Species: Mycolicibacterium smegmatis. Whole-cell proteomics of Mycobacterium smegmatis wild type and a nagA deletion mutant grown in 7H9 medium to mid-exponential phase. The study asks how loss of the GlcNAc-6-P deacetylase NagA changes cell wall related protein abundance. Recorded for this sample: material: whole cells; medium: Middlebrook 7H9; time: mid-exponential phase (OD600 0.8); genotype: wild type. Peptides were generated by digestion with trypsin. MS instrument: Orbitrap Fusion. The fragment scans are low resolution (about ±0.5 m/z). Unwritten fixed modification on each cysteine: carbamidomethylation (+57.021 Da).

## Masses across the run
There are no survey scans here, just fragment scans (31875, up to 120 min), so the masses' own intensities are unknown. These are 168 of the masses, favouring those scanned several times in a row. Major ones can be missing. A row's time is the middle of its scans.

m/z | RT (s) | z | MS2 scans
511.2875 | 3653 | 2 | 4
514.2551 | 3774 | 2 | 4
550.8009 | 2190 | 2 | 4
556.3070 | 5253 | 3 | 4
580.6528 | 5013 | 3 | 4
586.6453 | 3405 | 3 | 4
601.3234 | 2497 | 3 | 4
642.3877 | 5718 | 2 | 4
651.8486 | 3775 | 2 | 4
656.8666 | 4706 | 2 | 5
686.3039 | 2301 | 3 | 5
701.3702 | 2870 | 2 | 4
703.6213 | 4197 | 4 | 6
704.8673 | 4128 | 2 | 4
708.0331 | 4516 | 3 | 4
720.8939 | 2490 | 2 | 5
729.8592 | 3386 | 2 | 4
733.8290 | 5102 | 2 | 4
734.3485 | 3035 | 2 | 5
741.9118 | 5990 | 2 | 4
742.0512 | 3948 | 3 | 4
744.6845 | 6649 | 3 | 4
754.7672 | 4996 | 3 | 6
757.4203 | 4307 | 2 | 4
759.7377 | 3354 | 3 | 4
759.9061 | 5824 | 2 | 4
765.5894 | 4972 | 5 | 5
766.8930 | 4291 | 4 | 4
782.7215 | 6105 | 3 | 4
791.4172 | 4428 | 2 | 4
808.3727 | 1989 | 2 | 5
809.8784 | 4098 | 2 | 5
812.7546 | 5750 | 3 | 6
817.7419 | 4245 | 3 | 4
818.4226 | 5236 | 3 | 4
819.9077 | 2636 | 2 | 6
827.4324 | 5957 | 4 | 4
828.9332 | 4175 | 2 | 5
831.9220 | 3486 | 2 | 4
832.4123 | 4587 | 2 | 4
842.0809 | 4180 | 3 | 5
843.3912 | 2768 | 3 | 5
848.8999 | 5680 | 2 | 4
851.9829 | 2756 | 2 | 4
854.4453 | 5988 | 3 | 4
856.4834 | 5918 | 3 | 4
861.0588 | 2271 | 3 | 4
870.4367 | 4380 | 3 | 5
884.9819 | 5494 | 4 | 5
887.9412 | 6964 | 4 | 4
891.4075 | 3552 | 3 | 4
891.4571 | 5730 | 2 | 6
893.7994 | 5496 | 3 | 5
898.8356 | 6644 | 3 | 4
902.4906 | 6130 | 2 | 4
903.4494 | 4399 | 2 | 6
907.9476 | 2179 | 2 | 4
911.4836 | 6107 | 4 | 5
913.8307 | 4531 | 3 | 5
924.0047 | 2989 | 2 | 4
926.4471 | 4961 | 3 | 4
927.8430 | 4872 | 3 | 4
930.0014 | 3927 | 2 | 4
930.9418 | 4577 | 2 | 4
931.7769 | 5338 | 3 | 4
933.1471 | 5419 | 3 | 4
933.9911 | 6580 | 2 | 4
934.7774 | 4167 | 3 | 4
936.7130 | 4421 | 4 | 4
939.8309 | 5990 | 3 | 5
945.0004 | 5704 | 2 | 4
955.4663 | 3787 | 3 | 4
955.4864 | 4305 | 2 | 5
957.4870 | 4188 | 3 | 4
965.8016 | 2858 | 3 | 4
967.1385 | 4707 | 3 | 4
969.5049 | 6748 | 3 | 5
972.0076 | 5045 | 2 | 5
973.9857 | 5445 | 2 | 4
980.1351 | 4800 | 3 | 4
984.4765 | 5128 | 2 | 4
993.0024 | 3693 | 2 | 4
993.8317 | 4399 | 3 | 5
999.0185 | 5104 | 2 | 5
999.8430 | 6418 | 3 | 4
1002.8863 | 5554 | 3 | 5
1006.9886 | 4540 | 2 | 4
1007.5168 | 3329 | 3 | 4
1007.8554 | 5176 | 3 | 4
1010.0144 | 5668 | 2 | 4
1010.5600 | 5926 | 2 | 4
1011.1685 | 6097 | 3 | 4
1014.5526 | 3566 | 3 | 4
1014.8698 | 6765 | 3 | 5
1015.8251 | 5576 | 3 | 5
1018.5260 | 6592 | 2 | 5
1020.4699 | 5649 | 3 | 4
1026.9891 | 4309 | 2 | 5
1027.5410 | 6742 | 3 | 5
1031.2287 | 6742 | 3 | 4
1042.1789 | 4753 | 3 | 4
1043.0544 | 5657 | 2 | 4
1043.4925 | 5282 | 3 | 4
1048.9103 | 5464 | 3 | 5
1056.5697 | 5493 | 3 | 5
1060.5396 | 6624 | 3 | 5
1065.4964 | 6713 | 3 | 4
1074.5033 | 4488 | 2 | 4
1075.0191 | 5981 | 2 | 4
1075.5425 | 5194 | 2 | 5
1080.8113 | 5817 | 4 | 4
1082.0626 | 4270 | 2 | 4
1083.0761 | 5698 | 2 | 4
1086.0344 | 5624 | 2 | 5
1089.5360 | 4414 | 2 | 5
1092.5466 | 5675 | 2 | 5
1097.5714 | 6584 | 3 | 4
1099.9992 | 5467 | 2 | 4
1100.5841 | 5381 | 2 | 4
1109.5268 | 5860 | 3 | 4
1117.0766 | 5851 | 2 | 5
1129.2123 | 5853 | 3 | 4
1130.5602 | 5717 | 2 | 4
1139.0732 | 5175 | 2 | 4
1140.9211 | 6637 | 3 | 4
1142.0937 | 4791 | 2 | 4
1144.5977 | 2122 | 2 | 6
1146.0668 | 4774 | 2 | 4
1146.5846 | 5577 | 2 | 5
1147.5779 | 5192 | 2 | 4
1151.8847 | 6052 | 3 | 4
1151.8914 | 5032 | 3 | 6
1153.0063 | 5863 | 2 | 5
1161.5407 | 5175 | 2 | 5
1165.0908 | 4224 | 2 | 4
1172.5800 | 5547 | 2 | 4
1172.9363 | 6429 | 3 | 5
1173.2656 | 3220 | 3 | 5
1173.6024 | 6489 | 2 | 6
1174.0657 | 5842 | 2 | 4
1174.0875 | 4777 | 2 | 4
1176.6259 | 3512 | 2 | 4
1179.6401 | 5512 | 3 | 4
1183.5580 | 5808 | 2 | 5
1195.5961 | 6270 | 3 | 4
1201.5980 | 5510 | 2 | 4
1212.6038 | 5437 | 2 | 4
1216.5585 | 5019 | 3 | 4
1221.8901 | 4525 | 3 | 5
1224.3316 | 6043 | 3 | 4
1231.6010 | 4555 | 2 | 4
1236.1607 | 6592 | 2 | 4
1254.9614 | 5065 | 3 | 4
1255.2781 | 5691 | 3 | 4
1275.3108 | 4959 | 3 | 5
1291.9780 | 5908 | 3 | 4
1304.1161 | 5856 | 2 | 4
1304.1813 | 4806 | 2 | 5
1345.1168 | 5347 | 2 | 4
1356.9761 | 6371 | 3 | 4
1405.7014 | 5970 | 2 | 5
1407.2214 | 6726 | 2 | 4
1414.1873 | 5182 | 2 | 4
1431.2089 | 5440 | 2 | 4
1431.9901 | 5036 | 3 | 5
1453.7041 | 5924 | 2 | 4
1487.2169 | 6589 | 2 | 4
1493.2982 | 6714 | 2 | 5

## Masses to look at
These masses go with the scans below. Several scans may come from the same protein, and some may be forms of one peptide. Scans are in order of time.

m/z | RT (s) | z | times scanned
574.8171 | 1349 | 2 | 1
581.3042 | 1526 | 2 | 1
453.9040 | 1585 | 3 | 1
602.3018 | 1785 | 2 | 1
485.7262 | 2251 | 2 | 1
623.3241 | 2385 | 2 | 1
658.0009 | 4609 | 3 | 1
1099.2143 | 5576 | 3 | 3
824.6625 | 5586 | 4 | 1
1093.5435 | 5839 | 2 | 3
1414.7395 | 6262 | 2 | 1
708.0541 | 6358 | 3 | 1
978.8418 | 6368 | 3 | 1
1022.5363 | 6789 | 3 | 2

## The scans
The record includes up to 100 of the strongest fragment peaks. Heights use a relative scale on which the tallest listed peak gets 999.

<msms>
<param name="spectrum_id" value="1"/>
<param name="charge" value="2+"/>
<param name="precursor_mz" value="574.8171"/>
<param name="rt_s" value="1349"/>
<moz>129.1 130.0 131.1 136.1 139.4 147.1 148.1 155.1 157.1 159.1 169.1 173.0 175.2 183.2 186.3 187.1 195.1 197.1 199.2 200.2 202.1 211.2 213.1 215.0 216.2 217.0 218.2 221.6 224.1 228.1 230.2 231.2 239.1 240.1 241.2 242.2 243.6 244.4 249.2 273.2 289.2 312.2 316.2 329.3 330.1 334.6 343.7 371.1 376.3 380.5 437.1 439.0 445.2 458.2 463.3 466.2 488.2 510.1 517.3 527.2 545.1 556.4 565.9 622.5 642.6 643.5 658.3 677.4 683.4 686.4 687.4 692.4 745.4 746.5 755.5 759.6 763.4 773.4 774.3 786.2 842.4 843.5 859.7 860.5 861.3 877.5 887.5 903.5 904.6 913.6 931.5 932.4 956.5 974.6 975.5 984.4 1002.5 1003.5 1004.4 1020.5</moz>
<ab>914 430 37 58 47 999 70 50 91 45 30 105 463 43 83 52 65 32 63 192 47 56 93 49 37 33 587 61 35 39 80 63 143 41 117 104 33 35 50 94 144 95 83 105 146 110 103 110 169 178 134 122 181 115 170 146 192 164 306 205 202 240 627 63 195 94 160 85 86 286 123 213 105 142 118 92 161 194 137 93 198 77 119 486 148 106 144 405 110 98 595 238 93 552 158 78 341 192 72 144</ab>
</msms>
Peak assignments: 147.1 y1 +K, 218.2 y2 +A, 289.2 y3 +A, 376.3 y4 +S, 463.3 y5 +S, 677.4 y7 +TI, 877.5 y9 +TV, 517.3 y10 2+ +R, 686.4 b6, 773.4 b7 +S, 860.5 b8 +S, 931.5 b9 +A, 1002.5 b10 +A, 129.1 y1-H2O, 200.2 y2-H2O, 755.5 b7-H2O, 842.4 b8-H2O, 565.9 parent-H2O 2+, 687.4 b6 M+1, 932.4 b9 M+1, 1003.5 b10 M+1
Rank 1: DRTVTISSAAK
Probability correct: 0.99
Protein: PLP-dependent aminotransferases (MSMEG_5725, A0R470)

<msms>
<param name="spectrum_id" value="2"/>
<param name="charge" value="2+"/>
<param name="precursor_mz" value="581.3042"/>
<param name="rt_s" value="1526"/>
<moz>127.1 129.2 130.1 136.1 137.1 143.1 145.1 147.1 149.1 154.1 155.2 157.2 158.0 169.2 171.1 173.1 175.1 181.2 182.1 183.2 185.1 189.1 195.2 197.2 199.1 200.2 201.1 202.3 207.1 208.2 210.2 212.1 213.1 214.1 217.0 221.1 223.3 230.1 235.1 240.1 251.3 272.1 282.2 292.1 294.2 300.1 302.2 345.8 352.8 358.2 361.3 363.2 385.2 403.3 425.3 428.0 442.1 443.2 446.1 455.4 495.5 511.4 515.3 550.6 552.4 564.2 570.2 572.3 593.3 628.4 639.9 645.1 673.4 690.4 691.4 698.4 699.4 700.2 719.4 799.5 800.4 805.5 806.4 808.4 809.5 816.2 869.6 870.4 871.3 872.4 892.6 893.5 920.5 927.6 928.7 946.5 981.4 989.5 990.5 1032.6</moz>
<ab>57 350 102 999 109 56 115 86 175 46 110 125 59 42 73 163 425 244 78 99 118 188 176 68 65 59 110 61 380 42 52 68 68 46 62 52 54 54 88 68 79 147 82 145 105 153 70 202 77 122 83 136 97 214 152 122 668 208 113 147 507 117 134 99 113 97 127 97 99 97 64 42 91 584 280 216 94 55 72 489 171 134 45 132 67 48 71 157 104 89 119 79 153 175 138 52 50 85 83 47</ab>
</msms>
Peak assignments: 175.1 y1 +R, 272.1 y2 +P, 385.2 y3 +L, 593.3 y5 +AH, 690.4 y6 +P, 345.8 y6 2+, 805.5 y7 +D, 403.3 y7 2+, 892.6 y8 +S, 989.5 y9 +P, 495.5 y9 2+, 173.1 b2 +AT, 157.2 y1-H2O, 673.4 y6-NH3, 155.2 b2-H2O, 145.1 a2, 572.3 parent-H2O 2+, 691.4 y6 M+1, 806.4 y7 M+1, 893.5 y8 M+1
Rank 1: ATPSDPAHLPR
Probability correct: 0.99
Protein: Fmnh2-utilizing oxygenase (MSMEG_2177, A0QUE3)

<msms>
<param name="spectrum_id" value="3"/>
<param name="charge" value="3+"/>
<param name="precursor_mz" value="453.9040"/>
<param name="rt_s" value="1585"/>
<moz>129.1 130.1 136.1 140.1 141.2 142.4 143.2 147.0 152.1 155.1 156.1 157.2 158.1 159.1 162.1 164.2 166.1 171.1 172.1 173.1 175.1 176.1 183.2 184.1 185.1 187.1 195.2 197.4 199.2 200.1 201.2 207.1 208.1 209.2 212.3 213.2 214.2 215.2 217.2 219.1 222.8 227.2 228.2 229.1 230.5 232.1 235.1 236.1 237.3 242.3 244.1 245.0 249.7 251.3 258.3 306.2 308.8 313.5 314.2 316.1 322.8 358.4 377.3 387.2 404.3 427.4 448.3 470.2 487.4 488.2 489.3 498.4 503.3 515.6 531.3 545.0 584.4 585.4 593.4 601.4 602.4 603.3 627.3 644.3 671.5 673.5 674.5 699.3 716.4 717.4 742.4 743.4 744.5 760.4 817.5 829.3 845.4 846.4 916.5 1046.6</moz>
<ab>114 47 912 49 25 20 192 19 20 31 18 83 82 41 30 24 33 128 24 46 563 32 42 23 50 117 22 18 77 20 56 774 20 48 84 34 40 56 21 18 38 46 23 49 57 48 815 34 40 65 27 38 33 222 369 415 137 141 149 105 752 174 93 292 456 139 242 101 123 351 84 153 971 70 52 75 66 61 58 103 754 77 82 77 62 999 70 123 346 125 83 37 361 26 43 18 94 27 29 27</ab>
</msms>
Peak assignments: 175.1 y1 +R, 258.3 y4 2+ +AIR, 644.3 y5 +E, 322.8 y5 2+, 487.4 y8 2+ +TLD, 545.0 y9 2+ +D, 602.4 y10 2+ +D, 387.2 b3 +RDD, 488.2 b4 +T, 601.4 b5 +L, 716.4 b6 +D, 845.4 b7 +E, 916.5 b8 +A, 157.2 y1-H2O, 427.4 y3-NH3, 498.4 y4-NH3, 627.3 y5-NH3, 742.4 y6-NH3, 470.2 b4-H2O, 129.1 a1, 244.1 a2, 489.3 b4 M+1, 717.4 b6 M+1, 743.4 y6-NH3 M+1, 846.4 b7 M+1
Rank 1: RDDTLDEAIRR
Probability correct: 0.99
Protein: PLP-dependent aminotransferases (MSMEG_5725, A0R470)

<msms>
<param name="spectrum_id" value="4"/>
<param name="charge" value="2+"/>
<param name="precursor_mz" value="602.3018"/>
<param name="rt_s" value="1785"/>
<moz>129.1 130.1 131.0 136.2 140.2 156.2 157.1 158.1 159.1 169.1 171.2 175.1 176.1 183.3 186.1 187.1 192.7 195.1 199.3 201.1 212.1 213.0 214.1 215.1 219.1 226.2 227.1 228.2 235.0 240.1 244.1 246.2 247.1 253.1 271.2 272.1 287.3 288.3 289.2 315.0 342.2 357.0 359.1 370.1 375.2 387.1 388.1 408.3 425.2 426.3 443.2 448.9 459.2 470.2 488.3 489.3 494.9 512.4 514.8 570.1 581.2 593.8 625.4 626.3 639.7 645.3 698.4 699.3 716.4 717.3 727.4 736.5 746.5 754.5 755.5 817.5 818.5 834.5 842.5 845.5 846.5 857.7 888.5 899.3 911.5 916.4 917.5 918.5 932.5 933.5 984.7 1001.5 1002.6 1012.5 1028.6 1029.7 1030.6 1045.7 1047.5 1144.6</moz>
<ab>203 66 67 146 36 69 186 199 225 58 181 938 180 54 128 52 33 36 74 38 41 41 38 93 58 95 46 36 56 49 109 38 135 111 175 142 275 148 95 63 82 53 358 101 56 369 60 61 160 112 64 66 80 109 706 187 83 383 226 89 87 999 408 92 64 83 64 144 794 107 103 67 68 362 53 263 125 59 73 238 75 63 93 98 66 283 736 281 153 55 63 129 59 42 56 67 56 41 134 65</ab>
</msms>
Against scan 3, this peptide measures about 156.10 Da lighter. Shared peaks include that scan's b3, b7, b8 and y1. Shifted by that mass: scan 3's y5 to 488.3 (y4 here).
Peak assignments: 175.1 y1 +R, 488.3 y4 +EAI, 716.4 y6 +LD, 817.5 y7 +T, 932.5 y8 +D, 1047.5 y9 +D, 387.1 b3 +RDD, 845.5 b7, 916.4 b8 +A, 157.1 y1-H2O, 158.1 y1-NH3, 271.2 y2-NH3, 370.1 b3-NH3, 470.2 b4-H2O, 699.3 b6-NH3, 899.3 b8-NH3, 1012.5 b9-NH3, 129.1 a1, 244.1 a2, 888.5 a8, 1001.5 a9, 388.1 b3 M+1, 489.3 y4 M+1, 717.3 y6 M+1, 818.5 y7 M+1, 846.5 b7 M+1, 933.5 y8 M+1
Rank 1: RDDTLDEAIR
Probability correct: 0.99
Protein: PLP-dependent aminotransferases (MSMEG_5725, A0R470)

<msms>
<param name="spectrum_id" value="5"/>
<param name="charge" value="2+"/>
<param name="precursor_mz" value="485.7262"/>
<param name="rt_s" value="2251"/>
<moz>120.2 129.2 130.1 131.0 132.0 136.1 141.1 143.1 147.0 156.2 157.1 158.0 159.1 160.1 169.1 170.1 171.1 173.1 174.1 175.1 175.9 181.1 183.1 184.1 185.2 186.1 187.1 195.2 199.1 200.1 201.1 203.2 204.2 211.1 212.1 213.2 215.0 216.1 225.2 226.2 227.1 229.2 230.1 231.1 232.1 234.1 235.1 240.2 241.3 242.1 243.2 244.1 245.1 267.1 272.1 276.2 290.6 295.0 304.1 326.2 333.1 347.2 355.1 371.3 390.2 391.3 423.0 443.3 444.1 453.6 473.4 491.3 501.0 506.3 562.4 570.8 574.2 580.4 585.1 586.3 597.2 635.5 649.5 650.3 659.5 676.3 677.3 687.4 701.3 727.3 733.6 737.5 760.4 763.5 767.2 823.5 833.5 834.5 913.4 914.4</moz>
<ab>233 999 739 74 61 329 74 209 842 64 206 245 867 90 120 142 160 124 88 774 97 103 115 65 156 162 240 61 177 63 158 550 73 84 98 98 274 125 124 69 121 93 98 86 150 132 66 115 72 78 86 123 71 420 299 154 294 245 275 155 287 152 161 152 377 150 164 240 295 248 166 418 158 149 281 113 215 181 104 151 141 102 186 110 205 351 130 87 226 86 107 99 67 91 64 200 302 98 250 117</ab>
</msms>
Peak assignments: 147.0 y1 +K, 333.1 y2 +W, 390.2 y3 +G, 491.3 y4 +T, 676.3 y6 +NA, 823.5 y7 +F, 295.0 b2 +M(ox)F, 267.1 a2, 159.1 imm W, 677.3 y6 M+1
Rank 1: M(ox)FNATGWK
Probability correct: 0.99
Protein: PLP-dependent aminotransferases (MSMEG_5725, A0R470)

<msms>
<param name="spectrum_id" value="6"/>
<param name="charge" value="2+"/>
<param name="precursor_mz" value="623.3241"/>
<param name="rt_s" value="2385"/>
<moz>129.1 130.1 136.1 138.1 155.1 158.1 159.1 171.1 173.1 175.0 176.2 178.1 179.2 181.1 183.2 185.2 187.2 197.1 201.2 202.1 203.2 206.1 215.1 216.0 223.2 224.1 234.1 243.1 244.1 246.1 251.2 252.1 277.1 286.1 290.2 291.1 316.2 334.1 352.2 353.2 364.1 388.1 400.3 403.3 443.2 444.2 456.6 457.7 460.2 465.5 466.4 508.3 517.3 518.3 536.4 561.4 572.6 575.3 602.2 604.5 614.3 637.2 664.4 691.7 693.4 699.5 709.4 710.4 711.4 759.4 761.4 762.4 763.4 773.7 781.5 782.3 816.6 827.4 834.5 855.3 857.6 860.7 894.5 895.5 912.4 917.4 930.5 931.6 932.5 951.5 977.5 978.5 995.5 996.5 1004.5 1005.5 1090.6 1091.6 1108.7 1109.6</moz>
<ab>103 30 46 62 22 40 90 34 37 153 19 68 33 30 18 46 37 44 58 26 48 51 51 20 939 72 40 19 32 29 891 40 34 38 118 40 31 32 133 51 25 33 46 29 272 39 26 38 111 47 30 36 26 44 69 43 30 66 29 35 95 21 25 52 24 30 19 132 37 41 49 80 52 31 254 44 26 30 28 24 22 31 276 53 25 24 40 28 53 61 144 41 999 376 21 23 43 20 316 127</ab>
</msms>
Peak assignments: 175.0 y1 +R, 460.2 y4 +PGM, 710.4 y6 +SY, 781.5 y7 +A, 894.5 y8 +L, 995.5 y9 +T, 1108.7 y10 +L, 251.2 b2 +HL, 352.2 b3 +T, 536.4 b5 +LA, 158.1 y1-NH3, 443.2 y4-NH3, 977.5 y9-H2O, 1090.6 y10-H2O, 334.1 b3-H2O, 518.3 b5-H2O, 223.2 a2, 614.3 parent-H2O 2+, 136.1 imm Y, 444.2 y4-NH3 M+1, 711.4 y6 M+1, 782.3 y7 M+1, 895.5 y8 M+1, 996.5 y9 M+1, 1109.6 y10 M+1
Rank 1: HLTLASYPGMR
Probability correct: 0.99
Protein: PLP-dependent aminotransferases (MSMEG_5725, A0R470)

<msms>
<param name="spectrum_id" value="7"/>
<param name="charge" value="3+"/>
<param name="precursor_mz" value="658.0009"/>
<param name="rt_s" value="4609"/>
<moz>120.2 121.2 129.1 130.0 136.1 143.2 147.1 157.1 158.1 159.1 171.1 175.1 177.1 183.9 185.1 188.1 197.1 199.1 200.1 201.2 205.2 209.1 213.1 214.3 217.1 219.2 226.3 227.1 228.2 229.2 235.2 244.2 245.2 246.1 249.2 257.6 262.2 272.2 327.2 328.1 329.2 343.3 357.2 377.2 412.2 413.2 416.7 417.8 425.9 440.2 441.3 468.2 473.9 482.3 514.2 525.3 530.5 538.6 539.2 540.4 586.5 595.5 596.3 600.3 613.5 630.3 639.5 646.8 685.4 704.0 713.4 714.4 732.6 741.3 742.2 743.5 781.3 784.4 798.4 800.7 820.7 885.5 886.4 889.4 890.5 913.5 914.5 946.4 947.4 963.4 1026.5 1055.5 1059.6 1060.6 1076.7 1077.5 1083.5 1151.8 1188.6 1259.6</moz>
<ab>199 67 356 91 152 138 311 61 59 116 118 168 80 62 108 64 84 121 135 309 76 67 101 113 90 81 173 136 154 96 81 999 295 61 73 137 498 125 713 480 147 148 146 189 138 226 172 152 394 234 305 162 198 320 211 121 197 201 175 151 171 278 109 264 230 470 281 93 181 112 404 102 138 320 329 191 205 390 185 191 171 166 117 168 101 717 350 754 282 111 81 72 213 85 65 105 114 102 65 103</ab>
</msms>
Peak assignments: 175.1 y1 +R, 262.2 y2 +S, 377.2 y3 +D, 514.2 y4 +H, 257.6 y4 2+, 742.2 y6 +EV, 889.4 y7 +F, 946.4 y8 +G, 473.9 y8 2+, 1059.6 y9 +I, 530.5 y9 2+, 1188.6 y10 +E, 1259.6 y11 +A, 630.3 y11 2+, 482.3 y13 3+ +AL, 272.2 b2 +DR, 713.4 b7, 784.4 b8 +A, 913.5 b9 +E, 1026.5 b10 +I, 1083.5 b11 +G, 798.4 b15 2+, 157.1 y1-H2O, 244.2 a2, 685.4 a7, 357.2 b7 2+ or a3, 600.3 b6 or b17 3+, 120.2 imm F, 714.4 b7 M+1, 890.5 y7 M+1, 914.5 b9 M+1, 947.4 y8 M+1, 1060.6 y9 M+1
Rank 1: DRLGSALAEIGFEVHDSR
Probability correct: 0.99
Protein: PLP-dependent aminotransferases (MSMEG_5725, A0R470)

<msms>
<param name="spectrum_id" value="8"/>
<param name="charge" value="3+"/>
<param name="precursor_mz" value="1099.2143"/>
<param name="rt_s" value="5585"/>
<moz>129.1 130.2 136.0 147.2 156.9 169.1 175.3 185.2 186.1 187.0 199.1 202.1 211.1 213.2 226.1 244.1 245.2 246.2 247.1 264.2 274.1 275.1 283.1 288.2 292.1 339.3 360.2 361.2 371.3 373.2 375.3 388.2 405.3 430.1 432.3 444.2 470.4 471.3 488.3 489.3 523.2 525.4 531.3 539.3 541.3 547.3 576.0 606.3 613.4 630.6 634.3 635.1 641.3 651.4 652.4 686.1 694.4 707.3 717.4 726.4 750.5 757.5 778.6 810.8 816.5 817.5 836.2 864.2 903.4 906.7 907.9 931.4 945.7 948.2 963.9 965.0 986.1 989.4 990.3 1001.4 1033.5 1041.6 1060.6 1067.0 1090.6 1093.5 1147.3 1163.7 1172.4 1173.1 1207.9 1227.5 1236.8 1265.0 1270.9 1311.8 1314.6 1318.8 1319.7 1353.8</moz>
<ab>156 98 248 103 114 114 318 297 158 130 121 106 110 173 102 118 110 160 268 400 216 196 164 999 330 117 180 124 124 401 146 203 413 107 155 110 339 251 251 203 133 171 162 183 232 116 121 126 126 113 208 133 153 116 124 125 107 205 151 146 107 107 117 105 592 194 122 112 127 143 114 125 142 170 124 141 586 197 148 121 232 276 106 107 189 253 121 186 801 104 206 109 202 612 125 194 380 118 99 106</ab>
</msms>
Peak assignments: 175.3 y1 +R, 288.2 y2 +L, 816.5 y7, 931.4 y8 +D, 1060.6 y9 +E, 986.1 y18 2+, 1172.4 y21 2+ +PFQ, 1207.9 y22 2+ +A, 1265.0 y24 2+ +GG, 1314.6 y25 2+ +V, 292.1 b2 +QY, 405.3 b3 +L, 488.3 b4-H2O, 750.5 b6-H2O, 1033.5 b10-NH3, 264.2 a2, 1093.5 parent-H2O 3+, 136.0 imm Y, 817.5 y7 M+1
Rank 1: QYLTYVGGAPFQPAVAHALNHEDGWVADLR
Probability correct: 0.90
Protein: PLP-dependent aminotransferases (MSMEG_5725, A0R470)

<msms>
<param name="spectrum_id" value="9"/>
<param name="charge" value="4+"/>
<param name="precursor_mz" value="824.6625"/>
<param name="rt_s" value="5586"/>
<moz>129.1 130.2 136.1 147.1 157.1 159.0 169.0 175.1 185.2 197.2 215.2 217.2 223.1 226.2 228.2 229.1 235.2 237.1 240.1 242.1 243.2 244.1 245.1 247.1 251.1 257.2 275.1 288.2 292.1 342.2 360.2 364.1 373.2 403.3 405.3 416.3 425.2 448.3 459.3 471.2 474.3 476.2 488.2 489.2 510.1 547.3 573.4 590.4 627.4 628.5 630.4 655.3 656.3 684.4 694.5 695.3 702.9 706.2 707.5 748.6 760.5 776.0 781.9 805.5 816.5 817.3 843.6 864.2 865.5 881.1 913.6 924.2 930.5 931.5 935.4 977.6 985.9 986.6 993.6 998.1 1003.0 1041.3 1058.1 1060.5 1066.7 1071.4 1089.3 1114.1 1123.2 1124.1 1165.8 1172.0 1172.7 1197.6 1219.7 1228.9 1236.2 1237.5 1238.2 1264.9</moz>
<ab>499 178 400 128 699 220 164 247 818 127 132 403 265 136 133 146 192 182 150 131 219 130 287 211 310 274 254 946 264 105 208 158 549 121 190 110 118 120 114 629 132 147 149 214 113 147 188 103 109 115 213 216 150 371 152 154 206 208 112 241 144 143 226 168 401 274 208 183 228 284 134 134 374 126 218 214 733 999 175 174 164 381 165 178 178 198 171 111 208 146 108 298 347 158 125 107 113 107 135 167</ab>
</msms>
The same neutral mass as scan 8, at another charge and at about the same time. Recurring here: scan 8's b2, b3, y1, y2, y7, y9, y18 2+ and y24 2+.
Peak assignments: 175.1 y1 +R, 288.2 y2 +L, 403.3 y3 +D, 474.3 y4 +A, 573.4 y5 +V, 816.5 y7 +GW, 1060.5 y9 +ED, 985.9 y18 2+, 1236.2 y23 2+, 1264.9 y24 2+ +G, 292.1 b2 +QY, 405.3 b3 +L, 157.1 y1-H2O, 275.1 b2-NH3, 488.2 b4-H2O, 489.2 b4-NH3, 935.4 b9-H2O, 1197.6 y10 or b11, 136.1 imm Y, 159.0 imm W, 817.3 y7 M+1
Rank 1: QYLTYVGGAPFQPAVAHALNHEDGWVADLR
Probability correct: 0.99
Protein: PLP-dependent aminotransferases (MSMEG_5725, A0R470)

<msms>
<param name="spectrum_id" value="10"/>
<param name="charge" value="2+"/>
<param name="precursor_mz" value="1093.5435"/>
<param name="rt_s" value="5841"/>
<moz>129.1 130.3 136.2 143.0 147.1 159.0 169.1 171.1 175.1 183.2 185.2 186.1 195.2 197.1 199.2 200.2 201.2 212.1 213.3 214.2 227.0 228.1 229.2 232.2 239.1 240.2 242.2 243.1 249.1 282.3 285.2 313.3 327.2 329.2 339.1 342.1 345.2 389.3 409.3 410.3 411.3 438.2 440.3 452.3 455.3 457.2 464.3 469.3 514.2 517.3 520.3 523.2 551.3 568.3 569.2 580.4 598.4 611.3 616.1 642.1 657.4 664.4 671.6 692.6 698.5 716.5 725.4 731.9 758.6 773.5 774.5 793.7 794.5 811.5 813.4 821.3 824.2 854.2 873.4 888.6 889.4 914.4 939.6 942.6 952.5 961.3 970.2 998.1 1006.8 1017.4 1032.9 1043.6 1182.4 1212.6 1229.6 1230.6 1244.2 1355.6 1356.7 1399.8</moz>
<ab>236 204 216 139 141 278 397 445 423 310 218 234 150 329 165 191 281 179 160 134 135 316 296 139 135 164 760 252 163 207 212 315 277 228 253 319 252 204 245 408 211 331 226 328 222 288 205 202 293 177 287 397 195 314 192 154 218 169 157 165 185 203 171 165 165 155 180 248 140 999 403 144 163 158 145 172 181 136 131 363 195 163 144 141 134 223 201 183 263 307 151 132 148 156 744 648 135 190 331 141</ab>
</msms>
Peak assignments: 147.1 y1 +K, 520.3 y4 +EML, 716.5 y6 +PV, 773.5 y7 +G, 888.6 y8 +D, 1017.4 y9 +E, 1229.6 y11 +PD, 171.1 b2 +LG, 242.2 b3 +A, 455.3 b5 +VN, 568.3 b6 +L, 129.1 y1-H2O, 1212.6 y11-NH3, 438.2 b5-NH3, 551.3 b6-NH3, 939.6 b10-H2O, 725.4 a8, 774.5 y7 M+1, 889.4 y8 M+1, 1230.6 y11 M+1
Rank 1: LGAVNLGQGFPDEDGPVEMLK
Probability correct: 0.99
Protein: PLP-dependent aminotransferases (MSMEG_5725, A0R470)

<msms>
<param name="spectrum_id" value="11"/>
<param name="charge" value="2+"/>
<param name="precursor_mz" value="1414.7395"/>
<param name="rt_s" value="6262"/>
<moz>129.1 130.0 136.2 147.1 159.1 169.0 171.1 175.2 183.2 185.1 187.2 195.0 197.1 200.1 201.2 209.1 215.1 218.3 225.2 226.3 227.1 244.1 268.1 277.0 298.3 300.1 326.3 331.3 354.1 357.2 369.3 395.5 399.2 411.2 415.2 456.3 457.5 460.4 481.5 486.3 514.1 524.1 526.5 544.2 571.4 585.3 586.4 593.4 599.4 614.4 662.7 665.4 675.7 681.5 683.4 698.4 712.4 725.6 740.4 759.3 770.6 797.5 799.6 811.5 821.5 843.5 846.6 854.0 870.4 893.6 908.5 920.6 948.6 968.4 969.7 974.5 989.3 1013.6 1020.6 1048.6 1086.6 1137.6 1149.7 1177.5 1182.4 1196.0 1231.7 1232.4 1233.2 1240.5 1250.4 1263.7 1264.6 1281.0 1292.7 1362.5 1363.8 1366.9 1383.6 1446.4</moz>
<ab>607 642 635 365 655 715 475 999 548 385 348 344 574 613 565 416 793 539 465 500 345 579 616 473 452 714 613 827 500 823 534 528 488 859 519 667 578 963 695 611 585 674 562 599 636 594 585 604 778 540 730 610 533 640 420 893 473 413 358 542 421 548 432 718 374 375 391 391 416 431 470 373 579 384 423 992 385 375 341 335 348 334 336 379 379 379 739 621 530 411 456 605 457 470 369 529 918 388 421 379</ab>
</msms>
Peak assignments: 147.1 y1 +K, 218.3 y2 +A, 331.3 y3 +L, 460.4 y4 +E, 171.1 b2 +VA, 456.3 b4 +VW, 585.3 b5 +E, 698.4 b6 +L, 811.5 b7 +L, 948.6 b8 +H, 1263.7 b11 +AED, 129.1 y1-H2O, 159.1 imm W, 1264.6 b11 M+1
Rank 1: VAVWELLHAEDVPEPVAVDEAVELAK
Probability correct: 0.98
Protein: Transcription antitermination protein NusB (nusB, A0QWR5)

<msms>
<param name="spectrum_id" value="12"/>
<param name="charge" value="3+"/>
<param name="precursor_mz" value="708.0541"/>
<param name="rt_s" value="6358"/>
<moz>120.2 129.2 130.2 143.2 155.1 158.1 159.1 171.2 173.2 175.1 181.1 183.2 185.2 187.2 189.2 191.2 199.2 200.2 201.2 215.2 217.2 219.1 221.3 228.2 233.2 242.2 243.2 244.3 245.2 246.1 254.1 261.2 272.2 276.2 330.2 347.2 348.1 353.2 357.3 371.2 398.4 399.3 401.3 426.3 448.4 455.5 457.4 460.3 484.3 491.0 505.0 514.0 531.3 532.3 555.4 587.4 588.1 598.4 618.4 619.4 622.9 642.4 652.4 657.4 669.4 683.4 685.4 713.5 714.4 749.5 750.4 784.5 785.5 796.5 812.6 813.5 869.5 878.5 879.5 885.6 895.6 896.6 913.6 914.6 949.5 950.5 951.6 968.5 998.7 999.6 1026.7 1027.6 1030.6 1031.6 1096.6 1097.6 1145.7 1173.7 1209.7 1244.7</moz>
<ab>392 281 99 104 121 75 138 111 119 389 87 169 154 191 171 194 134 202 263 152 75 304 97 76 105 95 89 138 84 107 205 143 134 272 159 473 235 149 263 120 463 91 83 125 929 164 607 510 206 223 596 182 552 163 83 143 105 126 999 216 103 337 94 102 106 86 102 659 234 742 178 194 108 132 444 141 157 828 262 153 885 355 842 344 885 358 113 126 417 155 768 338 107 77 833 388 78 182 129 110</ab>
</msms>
Peak assignments: 175.1 y1 +R, 276.2 y2 +T, 347.2 y3 +A, 460.3 y4 +L, 531.3 y5 +A, 618.4 y6 +S, 749.5 y7 +M, 878.5 y8 +E, 949.5 y9 +A, 1096.6 y10 +F, 1209.7 y11 +I, 398.4 b3 +RLQ, 642.4 b5 +PF, 713.5 b6 +A, 357.3 b6 2+, 812.6 b7 +V, 913.6 b8 +T, 457.4 b8 2+, 1026.7 b9 +I, 514.0 b9 2+, 1173.7 b10 +F, 587.4 b10 2+, 1244.7 b11 +A, 622.9 b11 2+, 796.5 b14 2+ +EMS, 158.1 y1-NH3, 330.2 y3-NH3, 895.6 b8-H2O, 505.0 b9-H2O 2+, 129.2 a1, 242.2 a2, 685.4 a6, 784.5 a7, 885.6 a8, 1145.7 a10, 120.2 imm F, 399.3 b3 M+1, 532.3 y5 M+1, 619.4 y6 M+1, 714.4 b6 M+1, 750.4 y7 M+1, 813.5 b7 M+1, 879.5 y8 M+1, 896.6 b8-H2O M+1, 914.6 b8 M+1, 950.5 y9 M+1, 1027.6 b9 M+1, 1097.6 y10 M+1
Rank 1: RLQPFAVTIFAEMSALATR
Probability correct: 0.99
Protein: PLP-dependent aminotransferases (MSMEG_5725, A0R470)

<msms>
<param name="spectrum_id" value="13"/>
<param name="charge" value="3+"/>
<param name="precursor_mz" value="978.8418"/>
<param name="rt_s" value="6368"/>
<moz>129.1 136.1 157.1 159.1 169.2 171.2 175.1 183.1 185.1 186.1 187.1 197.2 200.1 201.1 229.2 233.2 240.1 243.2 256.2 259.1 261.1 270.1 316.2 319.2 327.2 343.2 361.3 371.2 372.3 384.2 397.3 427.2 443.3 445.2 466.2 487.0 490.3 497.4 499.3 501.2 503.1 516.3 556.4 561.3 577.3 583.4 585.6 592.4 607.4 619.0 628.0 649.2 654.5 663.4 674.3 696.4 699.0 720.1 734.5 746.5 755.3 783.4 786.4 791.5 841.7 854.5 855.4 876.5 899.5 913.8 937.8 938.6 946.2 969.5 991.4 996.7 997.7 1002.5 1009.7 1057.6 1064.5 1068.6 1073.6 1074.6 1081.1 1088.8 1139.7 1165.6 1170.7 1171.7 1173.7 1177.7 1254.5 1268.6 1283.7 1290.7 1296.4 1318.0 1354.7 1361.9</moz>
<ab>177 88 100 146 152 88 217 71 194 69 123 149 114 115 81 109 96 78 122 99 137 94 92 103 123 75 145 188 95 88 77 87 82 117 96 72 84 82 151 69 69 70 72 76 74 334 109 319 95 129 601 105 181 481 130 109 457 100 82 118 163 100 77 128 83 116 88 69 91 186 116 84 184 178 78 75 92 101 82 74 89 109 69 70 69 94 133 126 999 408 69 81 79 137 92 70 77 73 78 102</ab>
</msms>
Peak assignments: 175.1 y1 +R, 361.3 y2 +W, 490.3 y3 +E, 674.3 y5 +LA, 1002.5 y8 +SQL, 1073.6 y9 +A, 1170.7 y10 +P, 1283.7 y11 +L, 1354.7 y12 +A, 876.5 y17 2+, 783.4 b8, 997.7 b10 +VD, 499.3 b10 2+, 592.4 b12 2+ +EG, 1254.5 b13 +A, 628.0 b13 2+, 663.4 b14 2+ +A, 699.0 b15 2+ +A, 1074.6 b23 2+, 157.1 y1-H2O, 343.2 y2-H2O, 1165.6 b12-H2O, 654.5 b14-H2O 2+, 746.5 b16-H2O 2+, 854.5 a9, 755.3 b16 2+ or a8, 969.5 y19 2+ or a10, 159.1 imm W, 1171.7 y10 M+1
Rank 1: AATHPTGFVDEGAAALAALPASQLLAEWR
Probability correct: 0.99
Protein: Wyosine base formation (MSMEI_6734, I7FPF0)

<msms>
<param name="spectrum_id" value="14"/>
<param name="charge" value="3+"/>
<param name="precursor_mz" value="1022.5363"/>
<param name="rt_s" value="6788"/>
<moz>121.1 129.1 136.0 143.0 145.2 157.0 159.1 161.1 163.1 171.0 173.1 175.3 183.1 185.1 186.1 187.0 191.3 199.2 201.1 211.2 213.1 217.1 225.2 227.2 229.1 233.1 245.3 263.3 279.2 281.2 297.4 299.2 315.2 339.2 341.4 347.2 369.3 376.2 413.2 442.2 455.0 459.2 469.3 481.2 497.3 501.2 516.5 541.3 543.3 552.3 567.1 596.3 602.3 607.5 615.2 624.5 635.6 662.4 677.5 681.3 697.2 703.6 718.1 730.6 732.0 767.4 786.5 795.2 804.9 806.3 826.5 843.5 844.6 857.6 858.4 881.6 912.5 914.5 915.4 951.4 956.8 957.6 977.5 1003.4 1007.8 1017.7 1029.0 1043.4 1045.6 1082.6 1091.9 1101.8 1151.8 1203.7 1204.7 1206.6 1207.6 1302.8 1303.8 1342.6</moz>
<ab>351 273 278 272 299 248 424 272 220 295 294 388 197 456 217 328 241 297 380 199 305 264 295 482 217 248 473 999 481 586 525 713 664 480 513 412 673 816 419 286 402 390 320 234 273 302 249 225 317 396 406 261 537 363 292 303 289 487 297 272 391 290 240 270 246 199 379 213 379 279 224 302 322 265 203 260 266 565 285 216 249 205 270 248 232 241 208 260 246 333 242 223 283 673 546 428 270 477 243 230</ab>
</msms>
Peak assignments: 175.3 y1 +R, 369.3 y3 +GH, 843.5 y7, 914.5 y8 +A, 1206.6 y10 +YE, 718.1 y12 2+ +EV, 697.2 y18 3+, 171.0 b2 +AV, 497.3 b6, 596.3 b7 +V, 977.5 b10 +EHD, 1203.7 b12 +LL, 1302.8 b13 +V, 136.0 imm Y, 915.4 y8 M+1, 1204.7 b12 M+1, 1207.6 y10 M+1, 1303.8 b13 M+1
Rank 1: AVAALAVEHDLLVITDEVYEALVFDGHR
Probability correct: 0.99
Protein: PLP-dependent aminotransferases (MSMEG_5725, A0R470)

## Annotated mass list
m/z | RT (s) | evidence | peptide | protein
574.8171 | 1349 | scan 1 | DRTVTISSAAK | PLP-dependent aminotransferases (A0R470)
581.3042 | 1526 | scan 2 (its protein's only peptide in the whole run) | ATPSDPAHLPR | Fmnh2-utilizing oxygenase (A0QUE3) (rests on one peptide)
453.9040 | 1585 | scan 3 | RDDTLDEAIRR | PLP-dependent aminotransferases (A0R470)
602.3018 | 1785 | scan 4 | RDDTLDEAIR | PLP-dependent aminotransferases (A0R470)
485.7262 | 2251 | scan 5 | M(ox)FNATGWK | PLP-dependent aminotransferases (A0R470)
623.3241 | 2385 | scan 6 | HLTLASYPGMR | PLP-dependent aminotransferases (A0R470)
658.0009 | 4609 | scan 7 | DRLGSALAEIGFEVHDSR | PLP-dependent aminotransferases (A0R470)
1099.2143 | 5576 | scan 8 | QYLTYVGGAPFQPAVAHALNHEDGWVADLR | PLP-dependent aminotransferases (A0R470)
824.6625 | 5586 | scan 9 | QYLTYVGGAPFQPAVAHALNHEDGWVADLR | PLP-dependent aminotransferases (A0R470)
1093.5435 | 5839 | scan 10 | LGAVNLGQGFPDEDGPVEMLK | PLP-dependent aminotransferases (A0R470)
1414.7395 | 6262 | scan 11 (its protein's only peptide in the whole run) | VAVWELLHAEDVPEPVAVDEAVELAK | nusB (rests on one peptide)
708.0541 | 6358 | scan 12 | RLQPFAVTIFAEMSALATR | PLP-dependent aminotransferases (A0R470)
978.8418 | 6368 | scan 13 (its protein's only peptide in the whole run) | AATHPTGFVDEGAAALAALPASQLLAEWR | Wyosine base formation (I7FPF0) (rests on one peptide)
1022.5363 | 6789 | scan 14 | AVAALAVEHDLLVITDEVYEALVFDGHR | PLP-dependent aminotransferases (A0R470)

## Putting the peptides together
- Scans 1, 3, 4, 5, 6, 7, 8, 9, 10, 12 and 14: 10 peptides of PLP-dependent aminotransferases (MSMEG_5725, A0R470). These scans cover residues 5-44, 183-240, 259-288, 296-313 and 373-383 of its 390 residues.